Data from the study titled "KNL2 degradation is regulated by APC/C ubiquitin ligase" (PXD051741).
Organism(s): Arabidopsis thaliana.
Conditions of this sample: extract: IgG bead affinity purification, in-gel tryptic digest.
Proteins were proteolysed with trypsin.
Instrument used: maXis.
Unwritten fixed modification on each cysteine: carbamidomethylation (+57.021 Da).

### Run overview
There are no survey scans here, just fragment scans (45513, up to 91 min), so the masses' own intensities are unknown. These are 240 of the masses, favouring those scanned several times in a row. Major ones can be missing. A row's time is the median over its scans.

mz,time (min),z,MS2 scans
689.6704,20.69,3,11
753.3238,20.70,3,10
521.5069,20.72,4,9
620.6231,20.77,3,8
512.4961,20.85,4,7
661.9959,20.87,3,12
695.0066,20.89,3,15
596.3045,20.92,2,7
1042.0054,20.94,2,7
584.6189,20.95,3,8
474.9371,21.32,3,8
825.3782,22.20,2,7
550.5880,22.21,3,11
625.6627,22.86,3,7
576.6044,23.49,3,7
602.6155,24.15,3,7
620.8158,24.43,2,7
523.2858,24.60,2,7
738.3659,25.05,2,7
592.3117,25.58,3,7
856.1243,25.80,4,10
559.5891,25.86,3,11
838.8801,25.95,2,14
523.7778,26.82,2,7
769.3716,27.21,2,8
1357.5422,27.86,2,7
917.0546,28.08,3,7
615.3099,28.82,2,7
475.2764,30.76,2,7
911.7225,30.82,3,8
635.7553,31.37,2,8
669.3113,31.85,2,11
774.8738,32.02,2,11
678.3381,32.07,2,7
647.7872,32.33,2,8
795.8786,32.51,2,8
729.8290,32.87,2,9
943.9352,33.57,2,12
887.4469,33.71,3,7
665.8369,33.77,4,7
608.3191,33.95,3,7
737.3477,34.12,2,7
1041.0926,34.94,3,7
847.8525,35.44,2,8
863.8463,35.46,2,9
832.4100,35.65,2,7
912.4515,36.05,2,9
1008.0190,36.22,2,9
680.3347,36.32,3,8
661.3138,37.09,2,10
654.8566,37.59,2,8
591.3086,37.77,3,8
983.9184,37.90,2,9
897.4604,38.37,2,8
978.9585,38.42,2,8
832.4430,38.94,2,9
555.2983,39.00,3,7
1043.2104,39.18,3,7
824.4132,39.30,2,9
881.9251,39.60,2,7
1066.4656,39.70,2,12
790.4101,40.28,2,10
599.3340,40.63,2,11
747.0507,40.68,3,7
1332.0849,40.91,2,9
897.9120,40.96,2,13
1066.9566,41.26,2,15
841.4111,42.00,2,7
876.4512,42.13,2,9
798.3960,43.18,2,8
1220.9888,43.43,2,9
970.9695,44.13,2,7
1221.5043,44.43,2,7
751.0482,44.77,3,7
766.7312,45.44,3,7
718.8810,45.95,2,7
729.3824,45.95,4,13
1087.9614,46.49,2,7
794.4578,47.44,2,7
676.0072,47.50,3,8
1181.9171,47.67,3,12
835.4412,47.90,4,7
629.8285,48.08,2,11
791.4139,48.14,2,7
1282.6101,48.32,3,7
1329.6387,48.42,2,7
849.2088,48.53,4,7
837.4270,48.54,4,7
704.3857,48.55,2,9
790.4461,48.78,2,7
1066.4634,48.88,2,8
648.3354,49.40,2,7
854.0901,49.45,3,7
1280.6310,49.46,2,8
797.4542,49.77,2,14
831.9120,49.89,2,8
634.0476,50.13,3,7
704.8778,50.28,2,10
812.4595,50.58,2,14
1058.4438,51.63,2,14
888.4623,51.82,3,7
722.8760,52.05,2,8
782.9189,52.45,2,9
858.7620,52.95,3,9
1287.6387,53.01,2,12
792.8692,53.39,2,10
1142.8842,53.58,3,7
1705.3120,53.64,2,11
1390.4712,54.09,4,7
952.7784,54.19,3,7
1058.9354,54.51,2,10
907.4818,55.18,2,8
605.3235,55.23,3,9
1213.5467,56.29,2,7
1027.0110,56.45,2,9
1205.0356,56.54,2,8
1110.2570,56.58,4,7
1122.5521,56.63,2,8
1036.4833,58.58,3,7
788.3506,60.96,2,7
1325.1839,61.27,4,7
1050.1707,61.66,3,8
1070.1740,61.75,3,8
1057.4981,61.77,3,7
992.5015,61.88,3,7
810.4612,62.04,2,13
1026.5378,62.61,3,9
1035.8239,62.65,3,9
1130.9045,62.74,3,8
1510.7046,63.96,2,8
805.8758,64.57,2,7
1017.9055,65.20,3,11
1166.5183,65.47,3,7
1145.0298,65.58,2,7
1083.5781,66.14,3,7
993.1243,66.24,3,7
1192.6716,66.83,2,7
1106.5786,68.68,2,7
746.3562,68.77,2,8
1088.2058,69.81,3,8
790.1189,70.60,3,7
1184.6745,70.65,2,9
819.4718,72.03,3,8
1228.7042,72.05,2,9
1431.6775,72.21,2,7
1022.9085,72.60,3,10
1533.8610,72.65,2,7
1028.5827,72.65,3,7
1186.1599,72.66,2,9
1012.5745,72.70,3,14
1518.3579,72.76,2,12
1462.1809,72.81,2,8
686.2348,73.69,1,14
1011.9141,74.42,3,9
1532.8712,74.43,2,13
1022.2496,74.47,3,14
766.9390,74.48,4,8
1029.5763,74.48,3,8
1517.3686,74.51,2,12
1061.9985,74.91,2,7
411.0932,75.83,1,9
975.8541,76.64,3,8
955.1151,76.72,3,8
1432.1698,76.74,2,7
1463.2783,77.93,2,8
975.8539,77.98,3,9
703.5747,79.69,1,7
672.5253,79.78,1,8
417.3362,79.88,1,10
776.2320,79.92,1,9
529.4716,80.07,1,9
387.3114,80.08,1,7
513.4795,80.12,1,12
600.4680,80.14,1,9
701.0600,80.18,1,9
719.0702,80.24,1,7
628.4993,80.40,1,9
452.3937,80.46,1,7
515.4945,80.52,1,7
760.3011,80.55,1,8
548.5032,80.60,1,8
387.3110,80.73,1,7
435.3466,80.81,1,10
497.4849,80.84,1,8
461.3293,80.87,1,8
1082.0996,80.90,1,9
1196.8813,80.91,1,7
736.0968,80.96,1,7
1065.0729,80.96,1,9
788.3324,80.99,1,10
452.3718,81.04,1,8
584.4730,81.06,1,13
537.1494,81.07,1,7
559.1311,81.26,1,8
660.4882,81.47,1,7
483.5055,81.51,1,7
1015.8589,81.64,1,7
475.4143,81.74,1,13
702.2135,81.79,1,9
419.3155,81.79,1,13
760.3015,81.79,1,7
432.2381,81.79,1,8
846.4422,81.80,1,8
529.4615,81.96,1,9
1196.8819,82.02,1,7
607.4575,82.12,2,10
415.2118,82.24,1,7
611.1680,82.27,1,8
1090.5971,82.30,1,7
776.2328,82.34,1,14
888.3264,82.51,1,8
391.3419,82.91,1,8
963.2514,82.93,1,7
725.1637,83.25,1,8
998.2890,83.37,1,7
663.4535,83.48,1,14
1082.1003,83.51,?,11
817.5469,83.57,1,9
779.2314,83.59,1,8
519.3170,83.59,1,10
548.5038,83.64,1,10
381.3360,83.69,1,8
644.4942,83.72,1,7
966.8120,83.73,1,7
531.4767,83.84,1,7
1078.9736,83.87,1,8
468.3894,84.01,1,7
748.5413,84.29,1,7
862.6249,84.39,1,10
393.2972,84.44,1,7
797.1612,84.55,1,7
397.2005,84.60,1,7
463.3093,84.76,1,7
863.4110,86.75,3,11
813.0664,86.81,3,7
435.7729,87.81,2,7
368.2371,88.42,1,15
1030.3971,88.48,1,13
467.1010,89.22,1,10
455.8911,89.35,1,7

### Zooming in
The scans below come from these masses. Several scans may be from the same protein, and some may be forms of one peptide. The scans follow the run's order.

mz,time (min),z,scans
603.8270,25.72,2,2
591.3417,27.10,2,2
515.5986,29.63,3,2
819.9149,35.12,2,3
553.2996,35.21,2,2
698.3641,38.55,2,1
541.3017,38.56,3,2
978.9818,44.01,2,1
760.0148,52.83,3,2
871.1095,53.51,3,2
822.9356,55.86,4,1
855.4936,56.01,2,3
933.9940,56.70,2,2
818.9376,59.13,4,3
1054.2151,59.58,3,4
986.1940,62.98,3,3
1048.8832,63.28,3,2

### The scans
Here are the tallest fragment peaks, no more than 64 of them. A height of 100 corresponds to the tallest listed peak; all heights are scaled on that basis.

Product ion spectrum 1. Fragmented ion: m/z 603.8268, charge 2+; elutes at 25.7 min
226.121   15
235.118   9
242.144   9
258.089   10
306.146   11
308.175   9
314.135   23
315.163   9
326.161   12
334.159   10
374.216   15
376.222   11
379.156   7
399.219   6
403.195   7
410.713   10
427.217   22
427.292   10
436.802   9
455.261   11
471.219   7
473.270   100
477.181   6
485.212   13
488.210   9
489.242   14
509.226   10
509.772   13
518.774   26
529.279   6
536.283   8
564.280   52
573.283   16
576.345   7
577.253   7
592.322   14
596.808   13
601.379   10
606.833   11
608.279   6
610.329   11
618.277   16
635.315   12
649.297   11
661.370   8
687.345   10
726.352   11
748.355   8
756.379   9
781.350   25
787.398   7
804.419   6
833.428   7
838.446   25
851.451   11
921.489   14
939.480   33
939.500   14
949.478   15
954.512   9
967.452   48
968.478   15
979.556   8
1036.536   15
Top candidate: GIPTDLHPATGK (prob. 0.99)
Matched peaks: 473.270 -> y5, 564.280 -> internal PTDLH, 939.480 -> y9, 518.774 -> y10 2+, 838.446 -> y8, 314.135 -> internal PTD, 427.217 -> internal IPTD, 1036.536 -> y10, 592.322 -> y6-H2O, 921.489 -> y9-H2O, 509.772 -> y10-H2O 2+, 610.329 -> y6, 376.222 -> y4, 455.261 -> y5-H2O, 410.713 -> y8-H2O 2+

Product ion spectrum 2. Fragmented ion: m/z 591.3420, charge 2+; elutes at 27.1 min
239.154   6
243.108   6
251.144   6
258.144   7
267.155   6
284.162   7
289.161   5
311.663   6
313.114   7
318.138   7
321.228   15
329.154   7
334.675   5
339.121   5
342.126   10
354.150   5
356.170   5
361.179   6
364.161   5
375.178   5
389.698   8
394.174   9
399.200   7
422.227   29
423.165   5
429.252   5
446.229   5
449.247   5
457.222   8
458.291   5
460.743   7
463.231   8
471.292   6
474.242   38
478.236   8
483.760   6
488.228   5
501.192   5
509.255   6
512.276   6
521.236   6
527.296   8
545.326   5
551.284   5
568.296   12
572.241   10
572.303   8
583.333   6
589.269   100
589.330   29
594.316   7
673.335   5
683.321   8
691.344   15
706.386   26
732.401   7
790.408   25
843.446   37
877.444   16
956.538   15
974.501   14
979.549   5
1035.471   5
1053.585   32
Top candidate: KPLHDVLGFR (prob. 0.90)
Matched peaks: 843.446 -> y7, 1053.585 -> y9, 422.227 -> y7 2+, 706.386 -> y6, 956.538 -> y8, 321.228 -> b3-H2O, 463.231 -> internal PLHD, 527.296 -> y9 2+, 458.291 -> b4-H2O

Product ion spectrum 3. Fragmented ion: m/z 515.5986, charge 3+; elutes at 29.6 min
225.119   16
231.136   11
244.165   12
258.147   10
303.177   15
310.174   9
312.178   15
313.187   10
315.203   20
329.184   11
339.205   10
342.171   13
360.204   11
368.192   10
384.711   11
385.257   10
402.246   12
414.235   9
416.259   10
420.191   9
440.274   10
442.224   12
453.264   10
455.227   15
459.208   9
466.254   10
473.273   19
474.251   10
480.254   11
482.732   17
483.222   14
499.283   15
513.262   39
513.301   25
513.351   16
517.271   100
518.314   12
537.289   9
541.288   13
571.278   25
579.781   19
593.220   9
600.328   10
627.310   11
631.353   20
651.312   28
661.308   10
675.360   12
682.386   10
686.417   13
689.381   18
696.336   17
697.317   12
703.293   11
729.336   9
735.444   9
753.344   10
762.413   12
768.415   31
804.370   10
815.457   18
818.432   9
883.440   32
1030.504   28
Top candidate: TTAIQFDHNTIAGR (prob. 0.99)
Matched peaks: 883.440 -> y8, 768.415 -> y7, 1030.504 -> y9, 571.278 -> y10-NH3 2+, 631.353 -> y6, 579.781 -> y10 2+, 303.177 -> y3, 442.224 -> y8 2+, 329.184 -> internal NTI, 627.310 -> y11-H2O 2+, 384.711 -> y7 2+, 313.187 -> internal AIQ, 416.259 -> y4, 414.235 -> internal TAIQ

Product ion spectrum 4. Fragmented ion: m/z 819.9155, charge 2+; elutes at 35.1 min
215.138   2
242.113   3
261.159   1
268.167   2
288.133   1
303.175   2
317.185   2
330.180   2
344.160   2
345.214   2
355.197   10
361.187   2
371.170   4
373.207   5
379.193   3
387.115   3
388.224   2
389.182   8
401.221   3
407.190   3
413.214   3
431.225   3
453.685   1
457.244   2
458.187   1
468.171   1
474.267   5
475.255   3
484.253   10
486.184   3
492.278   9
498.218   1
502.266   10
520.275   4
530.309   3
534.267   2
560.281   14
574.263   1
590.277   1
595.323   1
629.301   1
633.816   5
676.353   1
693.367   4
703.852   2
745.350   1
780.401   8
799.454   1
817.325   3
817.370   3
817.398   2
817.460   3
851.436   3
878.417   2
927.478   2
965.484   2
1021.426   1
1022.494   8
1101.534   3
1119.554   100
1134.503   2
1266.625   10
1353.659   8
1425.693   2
Top candidate: ITASFPGNASYNIQR (prob. 0.99)
Matched peaks: 1119.554 -> y10, 560.281 -> y10 2+, 1266.625 -> y11, 502.266 -> b5-H2O, 355.197 -> b4-H2O, 492.278 -> a5, 780.401 -> y6, 389.182 -> internal SFPG, 1353.659 -> y12, 1022.494 -> y9, 373.207 -> b4, 633.816 -> y11 2+, 693.367 -> y5, 520.275 -> b5, 407.190 -> internal TASF, 851.436 -> y7, 1101.534 -> y10-H2O, 530.309 -> y4, 345.214 -> a4, 215.138 -> b2, 268.167 -> b3-H2O, 965.484 -> y8, 703.852 -> y13-H2O 2+, 303.175 -> y2, 676.353 -> y5-NH3

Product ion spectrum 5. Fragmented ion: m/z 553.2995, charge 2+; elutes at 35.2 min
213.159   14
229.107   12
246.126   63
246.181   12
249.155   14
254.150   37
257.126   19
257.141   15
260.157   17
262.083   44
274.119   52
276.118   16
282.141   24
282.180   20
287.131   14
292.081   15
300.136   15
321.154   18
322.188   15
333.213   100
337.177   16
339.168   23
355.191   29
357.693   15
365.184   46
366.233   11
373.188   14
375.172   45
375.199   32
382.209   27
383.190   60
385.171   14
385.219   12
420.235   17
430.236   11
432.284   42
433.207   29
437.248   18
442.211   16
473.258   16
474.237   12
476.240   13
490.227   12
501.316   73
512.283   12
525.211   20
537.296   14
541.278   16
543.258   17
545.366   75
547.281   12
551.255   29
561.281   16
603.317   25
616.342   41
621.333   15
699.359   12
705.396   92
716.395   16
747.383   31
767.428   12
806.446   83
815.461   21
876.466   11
Top candidate: EGLTCIVSVK (prob. 0.99)
Matched peaks: 333.213 -> y3, 705.396 -> y6, 806.446 -> y7, 545.366 -> y5, 383.190 -> b4-H2O, 375.172 -> internal LTC, 432.284 -> y4, 282.141 -> b3-H2O, 373.188 -> internal CIV, 474.237 -> internal TCIV, 246.181 -> y2

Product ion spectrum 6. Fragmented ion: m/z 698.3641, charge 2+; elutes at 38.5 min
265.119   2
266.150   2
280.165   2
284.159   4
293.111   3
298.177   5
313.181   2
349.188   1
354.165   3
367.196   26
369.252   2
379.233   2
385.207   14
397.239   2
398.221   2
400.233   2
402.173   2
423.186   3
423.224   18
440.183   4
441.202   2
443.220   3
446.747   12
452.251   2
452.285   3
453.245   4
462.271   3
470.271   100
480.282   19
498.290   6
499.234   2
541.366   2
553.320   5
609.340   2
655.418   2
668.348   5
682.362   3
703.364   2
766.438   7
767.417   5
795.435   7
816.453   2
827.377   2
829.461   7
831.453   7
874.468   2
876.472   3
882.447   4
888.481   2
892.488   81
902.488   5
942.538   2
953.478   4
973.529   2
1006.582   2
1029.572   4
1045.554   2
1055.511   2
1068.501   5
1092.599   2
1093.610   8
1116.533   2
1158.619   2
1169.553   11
Top candidate: ILTDADVDGAHIR (prob. 0.90)
Matched peaks: 1169.553 -> y11, 767.417 -> y7, 668.348 -> y6, 553.320 -> y5, 1068.501 -> y10, 953.478 -> y9, 882.447 -> y8

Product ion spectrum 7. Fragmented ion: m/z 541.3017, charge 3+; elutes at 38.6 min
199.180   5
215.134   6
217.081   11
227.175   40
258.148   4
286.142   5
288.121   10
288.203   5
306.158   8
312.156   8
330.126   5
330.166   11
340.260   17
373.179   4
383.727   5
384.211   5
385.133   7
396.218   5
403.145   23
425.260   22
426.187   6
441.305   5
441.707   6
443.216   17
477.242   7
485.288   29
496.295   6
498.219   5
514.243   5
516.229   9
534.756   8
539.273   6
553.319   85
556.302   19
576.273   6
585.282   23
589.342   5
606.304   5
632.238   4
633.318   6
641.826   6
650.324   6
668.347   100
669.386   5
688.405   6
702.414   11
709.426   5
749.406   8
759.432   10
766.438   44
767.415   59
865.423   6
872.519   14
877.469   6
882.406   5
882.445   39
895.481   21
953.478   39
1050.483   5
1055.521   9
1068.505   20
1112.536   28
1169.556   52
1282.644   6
Relative to scan 6, this peptide measures about 226.17 Da heavier. Recurring here: scan 6's y5, y6, y7, y8, y9, y10 and y11.
Top candidate: IIILTDADVDGAHIR (prob. 0.99)
Matched peaks: 668.347 -> y6, 553.319 -> y5, 767.415 -> y7, 1169.556 -> y11, 227.175 -> b2, 882.445 -> y8, 953.478 -> y9, 585.282 -> y11 2+, 403.145 -> internal TDAD, 425.260 -> y3, 1068.505 -> y10, 340.260 -> b3, 217.081 -> internal TD, 330.166 -> internal LTD, 288.121 -> internal TDA, 534.756 -> y10 2+, 312.156 -> internal LTD-H2O, 749.406 -> y7-H2O, 477.242 -> y9 2+, 1282.644 -> y12, 576.273 -> y11-H2O 2+, 496.295 -> y4, 641.826 -> y12 2+, 865.423 -> y8-NH3, 288.203 -> y2, 286.142 -> internal ADV, 384.211 -> y7 2+, 441.305 -> internal IILT, 199.180 -> a2

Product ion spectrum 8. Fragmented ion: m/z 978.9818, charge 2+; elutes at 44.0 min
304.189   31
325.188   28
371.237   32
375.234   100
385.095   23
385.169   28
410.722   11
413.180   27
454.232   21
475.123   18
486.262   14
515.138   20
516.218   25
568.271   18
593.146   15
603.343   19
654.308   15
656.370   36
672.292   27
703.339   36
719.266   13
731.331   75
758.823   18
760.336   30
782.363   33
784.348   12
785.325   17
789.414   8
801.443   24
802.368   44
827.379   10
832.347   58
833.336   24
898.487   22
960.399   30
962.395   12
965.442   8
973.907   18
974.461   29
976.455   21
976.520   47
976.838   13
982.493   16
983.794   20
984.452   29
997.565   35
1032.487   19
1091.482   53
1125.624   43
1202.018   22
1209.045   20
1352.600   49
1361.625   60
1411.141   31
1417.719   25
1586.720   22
Top candidate: DYSSEHIQVLEGLDPVR (prob. 0.90)
Matched peaks: 832.347 -> b7, 1125.624 -> y10, 656.370 -> y6, 997.565 -> y9, 371.237 -> y3, 960.399 -> b8, 898.487 -> y8, 1586.720 -> b14, 486.262 -> y4, 719.266 -> b6

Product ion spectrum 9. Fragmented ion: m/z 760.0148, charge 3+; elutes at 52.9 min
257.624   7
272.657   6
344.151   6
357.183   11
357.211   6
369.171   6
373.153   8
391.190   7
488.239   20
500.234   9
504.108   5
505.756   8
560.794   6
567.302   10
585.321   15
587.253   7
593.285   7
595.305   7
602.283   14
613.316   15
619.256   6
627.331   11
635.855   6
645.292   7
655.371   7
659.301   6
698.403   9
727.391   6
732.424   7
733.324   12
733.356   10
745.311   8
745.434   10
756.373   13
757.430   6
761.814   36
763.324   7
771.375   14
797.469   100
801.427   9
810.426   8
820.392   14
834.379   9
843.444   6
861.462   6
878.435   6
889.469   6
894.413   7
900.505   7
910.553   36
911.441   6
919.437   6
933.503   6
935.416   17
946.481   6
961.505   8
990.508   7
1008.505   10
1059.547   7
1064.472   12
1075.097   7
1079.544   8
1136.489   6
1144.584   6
Top candidate: GLGEMMPAQLWETTMNPDTR (prob. 0.90)
Matched peaks: 488.239 -> y4, 935.416 -> y8, 602.283 -> y5, 733.324 -> y6, 1064.472 -> y9, 357.183 -> b4, 834.379 -> y7, 391.190 -> y3, 619.256 -> b6

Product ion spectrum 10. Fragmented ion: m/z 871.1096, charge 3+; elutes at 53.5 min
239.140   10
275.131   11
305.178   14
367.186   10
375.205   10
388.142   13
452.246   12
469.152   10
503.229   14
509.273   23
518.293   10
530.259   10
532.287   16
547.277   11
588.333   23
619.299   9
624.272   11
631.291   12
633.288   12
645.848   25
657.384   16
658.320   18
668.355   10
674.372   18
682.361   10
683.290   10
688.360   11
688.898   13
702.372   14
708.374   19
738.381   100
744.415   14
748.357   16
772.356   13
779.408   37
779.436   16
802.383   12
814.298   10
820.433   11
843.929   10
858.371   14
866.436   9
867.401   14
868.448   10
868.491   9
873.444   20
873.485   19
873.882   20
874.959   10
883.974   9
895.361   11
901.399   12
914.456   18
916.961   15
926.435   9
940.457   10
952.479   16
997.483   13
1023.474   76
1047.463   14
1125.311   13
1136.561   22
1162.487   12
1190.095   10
Top candidate: GLHHLVYEILDNAIDEAQAGFASK (prob. 0.90)
Matched peaks: 738.381 -> b13 2+, 1023.474 -> y10, 779.408 -> y8, 645.848 -> b11 2+, 509.273 -> y5, 588.333 -> b10 2+, 1136.561 -> y11, 708.374 -> y7, 657.384 -> b6, 952.479 -> b17 2+, 916.961 -> b16 2+, 305.178 -> y3, 503.229 -> y10-H2O 2+, 452.246 -> y4, 820.433 -> b7, 843.929 -> b15-NH3 2+

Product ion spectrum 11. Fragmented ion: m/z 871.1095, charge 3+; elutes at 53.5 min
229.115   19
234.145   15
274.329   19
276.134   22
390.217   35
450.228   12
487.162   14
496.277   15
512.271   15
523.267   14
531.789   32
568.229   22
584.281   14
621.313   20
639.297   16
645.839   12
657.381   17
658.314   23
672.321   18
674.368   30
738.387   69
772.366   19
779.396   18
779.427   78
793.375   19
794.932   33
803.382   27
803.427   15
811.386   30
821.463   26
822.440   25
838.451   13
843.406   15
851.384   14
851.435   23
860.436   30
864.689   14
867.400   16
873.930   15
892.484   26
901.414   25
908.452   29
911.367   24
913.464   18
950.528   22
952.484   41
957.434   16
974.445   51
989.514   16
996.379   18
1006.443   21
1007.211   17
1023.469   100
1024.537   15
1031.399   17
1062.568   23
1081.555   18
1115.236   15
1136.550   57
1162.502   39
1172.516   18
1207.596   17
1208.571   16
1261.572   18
Same precursor as scan 10 and at about the same time. Recurring here: that scan's b6, b11 2+, b13 2+, b17 2+, y8, y10 and y11.
Top candidate: GLHHLVYEILDNAIDEAQAGFASK (prob. 0.90)
Matched peaks: 1023.469 -> y10, 738.387 -> b13 2+, 1136.550 -> y11, 952.484 -> b17 2+, 794.932 -> b14 2+, 531.789 -> b9 2+, 908.452 -> y9, 1062.568 -> b9, 276.134 -> internal AGF, 1006.443 -> y10-NH3, 779.396 -> y8, 657.381 -> b6, 1207.596 -> y12, 234.145 -> y2, 645.839 -> b11 2+

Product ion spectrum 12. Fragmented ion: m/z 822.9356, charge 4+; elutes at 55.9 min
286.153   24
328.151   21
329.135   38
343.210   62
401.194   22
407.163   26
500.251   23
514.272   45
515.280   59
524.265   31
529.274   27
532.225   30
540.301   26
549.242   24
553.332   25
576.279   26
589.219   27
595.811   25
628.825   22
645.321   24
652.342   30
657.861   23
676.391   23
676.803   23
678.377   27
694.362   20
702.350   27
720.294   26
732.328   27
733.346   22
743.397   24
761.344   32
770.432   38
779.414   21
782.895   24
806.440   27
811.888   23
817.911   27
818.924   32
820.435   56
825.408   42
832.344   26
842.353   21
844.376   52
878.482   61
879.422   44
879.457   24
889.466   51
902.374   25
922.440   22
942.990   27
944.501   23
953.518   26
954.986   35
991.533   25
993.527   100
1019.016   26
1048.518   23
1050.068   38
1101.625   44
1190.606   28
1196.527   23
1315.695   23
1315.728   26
Top candidate: KIVDQSVQEYLTEYLELHPDVLESIISK (prob. 0.90)
Matched peaks: 993.527 -> y17 2+, 878.482 -> y15 2+, 514.272 -> b9 2+, 770.432 -> b7, 1050.068 -> y18 2+, 652.342 -> b11 2+, 1190.606 -> b10, 942.990 -> y16 2+, 595.811 -> b10 2+, 676.391 -> y6, 694.362 -> b12-NH3 2+

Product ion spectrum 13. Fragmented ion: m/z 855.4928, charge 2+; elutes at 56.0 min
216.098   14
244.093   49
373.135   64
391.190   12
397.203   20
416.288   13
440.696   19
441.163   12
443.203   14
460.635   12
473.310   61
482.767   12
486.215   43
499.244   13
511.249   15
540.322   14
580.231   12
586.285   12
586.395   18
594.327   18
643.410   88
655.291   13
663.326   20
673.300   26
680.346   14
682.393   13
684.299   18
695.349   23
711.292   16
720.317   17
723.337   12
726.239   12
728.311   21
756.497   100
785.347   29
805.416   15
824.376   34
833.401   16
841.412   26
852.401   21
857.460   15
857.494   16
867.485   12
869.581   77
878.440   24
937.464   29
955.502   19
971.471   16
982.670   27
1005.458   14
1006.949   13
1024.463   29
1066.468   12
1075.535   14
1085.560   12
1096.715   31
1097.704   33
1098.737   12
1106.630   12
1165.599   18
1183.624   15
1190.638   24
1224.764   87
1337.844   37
Top candidate: NEEIQNLILGLGLGVK (prob. 0.99)
Matched peaks: 756.497 -> y8, 643.410 -> y7, 1224.764 -> y12, 869.581 -> y9, 373.135 -> b3, 473.310 -> y5, 244.093 -> b2, 486.215 -> b4, 1337.844 -> y13, 824.376 -> b7-NH3, 1096.715 -> y11, 937.464 -> b8-NH3, 982.670 -> y10, 841.412 -> b7, 728.311 -> b6, 586.395 -> y6, 711.292 -> b6-NH3, 216.098 -> a2, 416.288 -> y4

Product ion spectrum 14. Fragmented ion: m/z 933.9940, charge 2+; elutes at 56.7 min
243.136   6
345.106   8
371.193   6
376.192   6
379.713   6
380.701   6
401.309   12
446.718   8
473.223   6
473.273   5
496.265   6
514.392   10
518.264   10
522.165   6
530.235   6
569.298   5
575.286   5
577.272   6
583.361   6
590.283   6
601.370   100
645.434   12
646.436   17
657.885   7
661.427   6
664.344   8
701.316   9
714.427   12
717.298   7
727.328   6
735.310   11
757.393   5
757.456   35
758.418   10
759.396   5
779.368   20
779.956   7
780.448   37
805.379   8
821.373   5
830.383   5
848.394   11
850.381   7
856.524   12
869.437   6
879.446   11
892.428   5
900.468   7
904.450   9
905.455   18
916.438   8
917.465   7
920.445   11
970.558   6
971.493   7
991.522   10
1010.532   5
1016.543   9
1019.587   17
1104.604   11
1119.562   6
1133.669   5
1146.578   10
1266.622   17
Top candidate: ALFDAGCIYVGVPPLFK (prob. 0.90)
Matched peaks: 601.370 -> y5, 757.456 -> y7, 1266.622 -> b12, 1019.587 -> y9, 856.524 -> y8, 735.310 -> b7, 848.394 -> b8, 518.264 -> b5, 717.298 -> b7-H2O, 575.286 -> b6, 759.396 -> y14-H2O 2+, 830.383 -> b8-H2O

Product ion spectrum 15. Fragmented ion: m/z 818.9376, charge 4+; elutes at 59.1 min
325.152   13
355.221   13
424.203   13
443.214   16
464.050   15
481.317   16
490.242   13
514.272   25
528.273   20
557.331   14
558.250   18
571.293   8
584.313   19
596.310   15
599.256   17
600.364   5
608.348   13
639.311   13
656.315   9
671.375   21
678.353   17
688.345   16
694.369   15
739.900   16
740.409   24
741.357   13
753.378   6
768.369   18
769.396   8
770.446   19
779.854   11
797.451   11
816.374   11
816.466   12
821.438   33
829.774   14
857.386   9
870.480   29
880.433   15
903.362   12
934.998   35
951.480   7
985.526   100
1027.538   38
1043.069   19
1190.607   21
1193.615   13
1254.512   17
Top candidate: KIVDQSVQEYLTEFLELHPDVLESIISK (prob. 0.90)
Matched peaks: 985.526 -> y17 2+, 1027.538 -> b9, 934.998 -> y16 2+, 870.480 -> y15 2+, 514.272 -> b9 2+, 740.409 -> y13 2+, 671.375 -> b6, 1190.607 -> b10, 770.446 -> b7, 694.369 -> b12-NH3 2+

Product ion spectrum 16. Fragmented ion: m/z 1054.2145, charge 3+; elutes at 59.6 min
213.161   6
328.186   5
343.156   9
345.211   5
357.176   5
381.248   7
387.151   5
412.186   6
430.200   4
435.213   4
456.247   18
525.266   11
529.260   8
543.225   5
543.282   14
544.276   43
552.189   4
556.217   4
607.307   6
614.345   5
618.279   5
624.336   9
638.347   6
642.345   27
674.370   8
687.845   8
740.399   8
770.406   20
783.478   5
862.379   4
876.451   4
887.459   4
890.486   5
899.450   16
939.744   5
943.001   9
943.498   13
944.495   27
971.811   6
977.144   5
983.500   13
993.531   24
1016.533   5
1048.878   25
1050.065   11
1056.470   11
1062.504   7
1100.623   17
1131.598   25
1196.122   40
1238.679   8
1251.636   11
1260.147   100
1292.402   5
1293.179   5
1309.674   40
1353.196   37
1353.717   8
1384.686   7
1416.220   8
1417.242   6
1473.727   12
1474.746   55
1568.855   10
Compared with scan 12, this peptide measures about 128.09 Da lighter. Recurring here: scan 12's y16 2+, y17 2+ and y18 2+. Moved by the same mass: scan 12's b7 to 642.345 (b6 here), b10 to 1062.504 (b9 here).
Top candidate: IVDQSVQEYLTEYLELHPDVLESIISK (prob. 0.90)
Matched peaks: 1260.147 -> y21 2+, 1474.746 -> y25 2+, 1196.122 -> y20 2+, 1309.674 -> y22 2+, 1353.196 -> y23 2+, 642.345 -> b6, 1131.598 -> y19 2+, 993.531 -> y17 2+, 770.406 -> b7, 456.247 -> b4, 1100.623 -> y10, 899.450 -> b8, 543.282 -> b5, 983.500 -> y25 3+, 943.498 -> y16 2+ 13C, 1050.065 -> y18 2+, 525.266 -> b5-H2O, 1251.636 -> y21-NH3 2+, 624.336 -> b6-H2O, 943.001 -> y16 2+, 740.399 -> y13 2+, 1062.504 -> b9, 1417.242 -> y24 2+, 213.161 -> b2, 328.186 -> b3, 357.176 -> internal VQE

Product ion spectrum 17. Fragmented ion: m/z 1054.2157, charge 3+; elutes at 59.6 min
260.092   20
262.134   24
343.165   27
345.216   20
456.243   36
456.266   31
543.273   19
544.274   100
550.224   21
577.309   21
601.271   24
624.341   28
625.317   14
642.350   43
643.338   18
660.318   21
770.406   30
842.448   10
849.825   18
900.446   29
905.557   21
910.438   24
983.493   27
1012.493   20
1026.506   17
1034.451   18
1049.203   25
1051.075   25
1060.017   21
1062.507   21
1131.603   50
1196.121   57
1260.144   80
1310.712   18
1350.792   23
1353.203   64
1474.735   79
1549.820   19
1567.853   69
The same precursor as scan 16 and at about the same time. Shared peaks include scan 16's b7, b9, y19 2+, y20 2+, y21 2+, y23 2+, y25 2+ and y25 3+.
Top candidate: IVDQSVQEYLTEYLELHPDVLESIISK (prob. 0.90)
Matched peaks: 1260.144 -> y21 2+, 1474.735 -> y25 2+, 1353.203 -> y23 2+, 1196.121 -> y20 2+, 1131.603 -> y19 2+, 642.350 -> b6, 456.243 -> b4, 770.406 -> b7, 624.341 -> b6-H2O, 983.493 -> y25 3+, 1062.507 -> b9, 543.273 -> b5, 625.317 -> b6-NH3

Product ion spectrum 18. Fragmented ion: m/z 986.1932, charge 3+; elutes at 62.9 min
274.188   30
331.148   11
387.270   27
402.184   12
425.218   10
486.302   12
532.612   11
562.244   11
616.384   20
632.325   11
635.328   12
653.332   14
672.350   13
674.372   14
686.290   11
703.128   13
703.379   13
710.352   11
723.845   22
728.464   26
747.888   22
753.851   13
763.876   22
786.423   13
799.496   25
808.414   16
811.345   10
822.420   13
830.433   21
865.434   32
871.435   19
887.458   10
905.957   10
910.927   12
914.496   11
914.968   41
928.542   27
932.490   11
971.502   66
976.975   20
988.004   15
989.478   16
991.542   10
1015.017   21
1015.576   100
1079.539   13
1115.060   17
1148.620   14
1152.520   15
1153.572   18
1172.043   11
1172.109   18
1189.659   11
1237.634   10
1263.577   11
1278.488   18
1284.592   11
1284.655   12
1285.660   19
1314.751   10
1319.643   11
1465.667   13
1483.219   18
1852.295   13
Top candidate: SSGYSVSGGLHGVGLSVVNALSEALEVIVR (prob. 0.90)
Matched peaks: 1015.576 -> y9, 971.502 -> b21 2+, 914.968 -> b20 2+, 274.188 -> y2, 928.542 -> y8, 387.270 -> y3, 728.464 -> y6, 799.496 -> y7, 763.876 -> b17-H2O 2+, 1015.017 -> b22 2+, 1285.660 -> b27 2+, 1115.060 -> b24 2+, 822.420 -> b18 2+, 1079.539 -> b23 2+, 905.957 -> b20-H2O 2+

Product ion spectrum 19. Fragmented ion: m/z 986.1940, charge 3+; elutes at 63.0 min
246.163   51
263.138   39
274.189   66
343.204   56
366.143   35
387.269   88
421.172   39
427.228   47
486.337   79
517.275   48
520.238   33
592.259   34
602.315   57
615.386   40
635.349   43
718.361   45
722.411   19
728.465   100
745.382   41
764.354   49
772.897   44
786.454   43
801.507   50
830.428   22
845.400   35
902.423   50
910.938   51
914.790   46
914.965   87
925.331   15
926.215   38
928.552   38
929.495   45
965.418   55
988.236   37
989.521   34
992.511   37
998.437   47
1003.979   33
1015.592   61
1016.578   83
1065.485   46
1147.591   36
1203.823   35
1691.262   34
The same precursor as scan 18 and at about the same time. Recurring here: scan 18's b20 2+, y2, y3, y6, y8 and y9.
Top candidate: SSGYSVSGGLHGVGLSVVNALSEALEVIVR (prob. 0.90)
Matched peaks: 728.465 -> y6, 387.269 -> y3, 914.965 -> b20 2+, 486.337 -> y4, 274.189 -> y2, 1015.592 -> y9, 772.897 -> b17 2+, 615.386 -> y5, 928.552 -> y8

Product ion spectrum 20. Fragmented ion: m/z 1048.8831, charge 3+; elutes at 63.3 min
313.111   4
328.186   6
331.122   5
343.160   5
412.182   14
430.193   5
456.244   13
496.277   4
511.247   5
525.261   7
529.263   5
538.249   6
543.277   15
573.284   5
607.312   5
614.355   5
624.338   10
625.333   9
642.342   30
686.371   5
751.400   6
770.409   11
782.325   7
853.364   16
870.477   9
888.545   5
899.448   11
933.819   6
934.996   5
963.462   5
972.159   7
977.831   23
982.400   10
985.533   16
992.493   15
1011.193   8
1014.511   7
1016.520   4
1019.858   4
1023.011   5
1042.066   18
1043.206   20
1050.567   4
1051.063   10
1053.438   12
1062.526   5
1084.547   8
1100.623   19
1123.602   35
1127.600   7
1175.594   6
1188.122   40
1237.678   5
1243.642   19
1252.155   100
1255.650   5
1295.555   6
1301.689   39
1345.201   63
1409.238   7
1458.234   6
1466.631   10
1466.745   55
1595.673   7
Relative to scan 15, the neutral mass is about 128.09 Da lighter. Recurring here: scan 15's y15 2+, y16 2+ and y17 2+. Moved by the same mass: scan 15's b6 to 543.277 (b5 here), b7 to 642.342 (b6 here), b9 to 899.448 (b8 here), b10 to 1062.526 (b9 here).
Top candidate: IVDQSVQEYLTEFLELHPDVLESIISK (prob. 0.99)
Matched peaks: 1252.155 -> y21 2+, 1345.201 -> y23 2+, 1466.745 -> y25 2+, 1188.122 -> y20 2+, 1301.689 -> y22 2+, 1123.602 -> y19 2+, 642.342 -> b6, 1043.206 -> prec-NH3 3+, 1100.623 -> y10, 1243.642 -> y21-NH3 2+, 1042.066 -> y18 2+, 985.533 -> y17 2+, 543.277 -> b5, 456.244 -> b4, 770.409 -> b7, 899.448 -> b8, 624.338 -> b6-H2O, 870.477 -> y15 2+, 1011.193 -> y26 3+, 525.261 -> b5-H2O, 1409.238 -> y24 2+, 1014.511 -> b17-NH3 2+, 1458.234 -> y25-NH3 2+, 328.186 -> b3, 1175.594 -> b10, 614.355 -> a6, 331.122 -> internal DQS, 1237.678 -> y11, 888.545 -> y8, 1062.526 -> b9, 430.193 -> internal VDQS, 934.996 -> y16 2+, 1023.011 -> b17 2+, 343.160 -> internal VDQ, 313.111 -> internal DQS-H2O

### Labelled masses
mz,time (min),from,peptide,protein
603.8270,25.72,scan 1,GIPTDLHPATGK,GYRBC
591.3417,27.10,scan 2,KPLHDVLGFR,GYRBC
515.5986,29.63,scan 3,TTAIQFDHNTIAGR,GYRBC
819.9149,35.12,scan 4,ITASFPGNASYNIQR,GYRBC
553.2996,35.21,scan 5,EGLTCIVSVK,GYRBC (or a close relative)
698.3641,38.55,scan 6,ILTDADVDGAHIR,GYRBC (or a close relative)
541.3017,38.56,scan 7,IIILTDADVDGAHIR,GYRBC (or a close relative)
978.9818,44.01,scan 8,DYSSEHIQVLEGLDPVR,GYRBC
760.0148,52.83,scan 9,GLGEMMPAQLWETTMNPDTR,GYRBC
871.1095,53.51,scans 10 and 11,GLHHLVYEILDNAIDEAQAGFASK,GYRBC
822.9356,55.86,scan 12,KIVDQSVQEYLTEYLELHPDVLESIISK,GYRBC
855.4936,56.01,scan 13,NEEIQNLILGLGLGVK,GYRBC (or a close relative)
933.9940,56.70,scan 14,ALFDAGCIYVGVPPLFK,GYRBC (or a close relative)
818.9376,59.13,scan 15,KIVDQSVQEYLTEFLELHPDVLESIISK,a variant or close relative of GYRBC
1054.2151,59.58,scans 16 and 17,IVDQSVQEYLTEYLELHPDVLESIISK,GYRBC
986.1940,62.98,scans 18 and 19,SSGYSVSGGLHGVGLSVVNALSEALEVIVR,GYRBC
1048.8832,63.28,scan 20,IVDQSVQEYLTEFLELHPDVLESIISK,a variant or close relative of GYRBC

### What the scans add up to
- Scans 1, 2, 3, 4, 5, 6, 7, 8, 9, 10, 11, 12, 13, 14, 15, 16, 17, 18, 19 and 20: 17 peptides of DNA gyrase subunit B, chloroplastic (GYRBC, Q9SS38) or of its close relatives.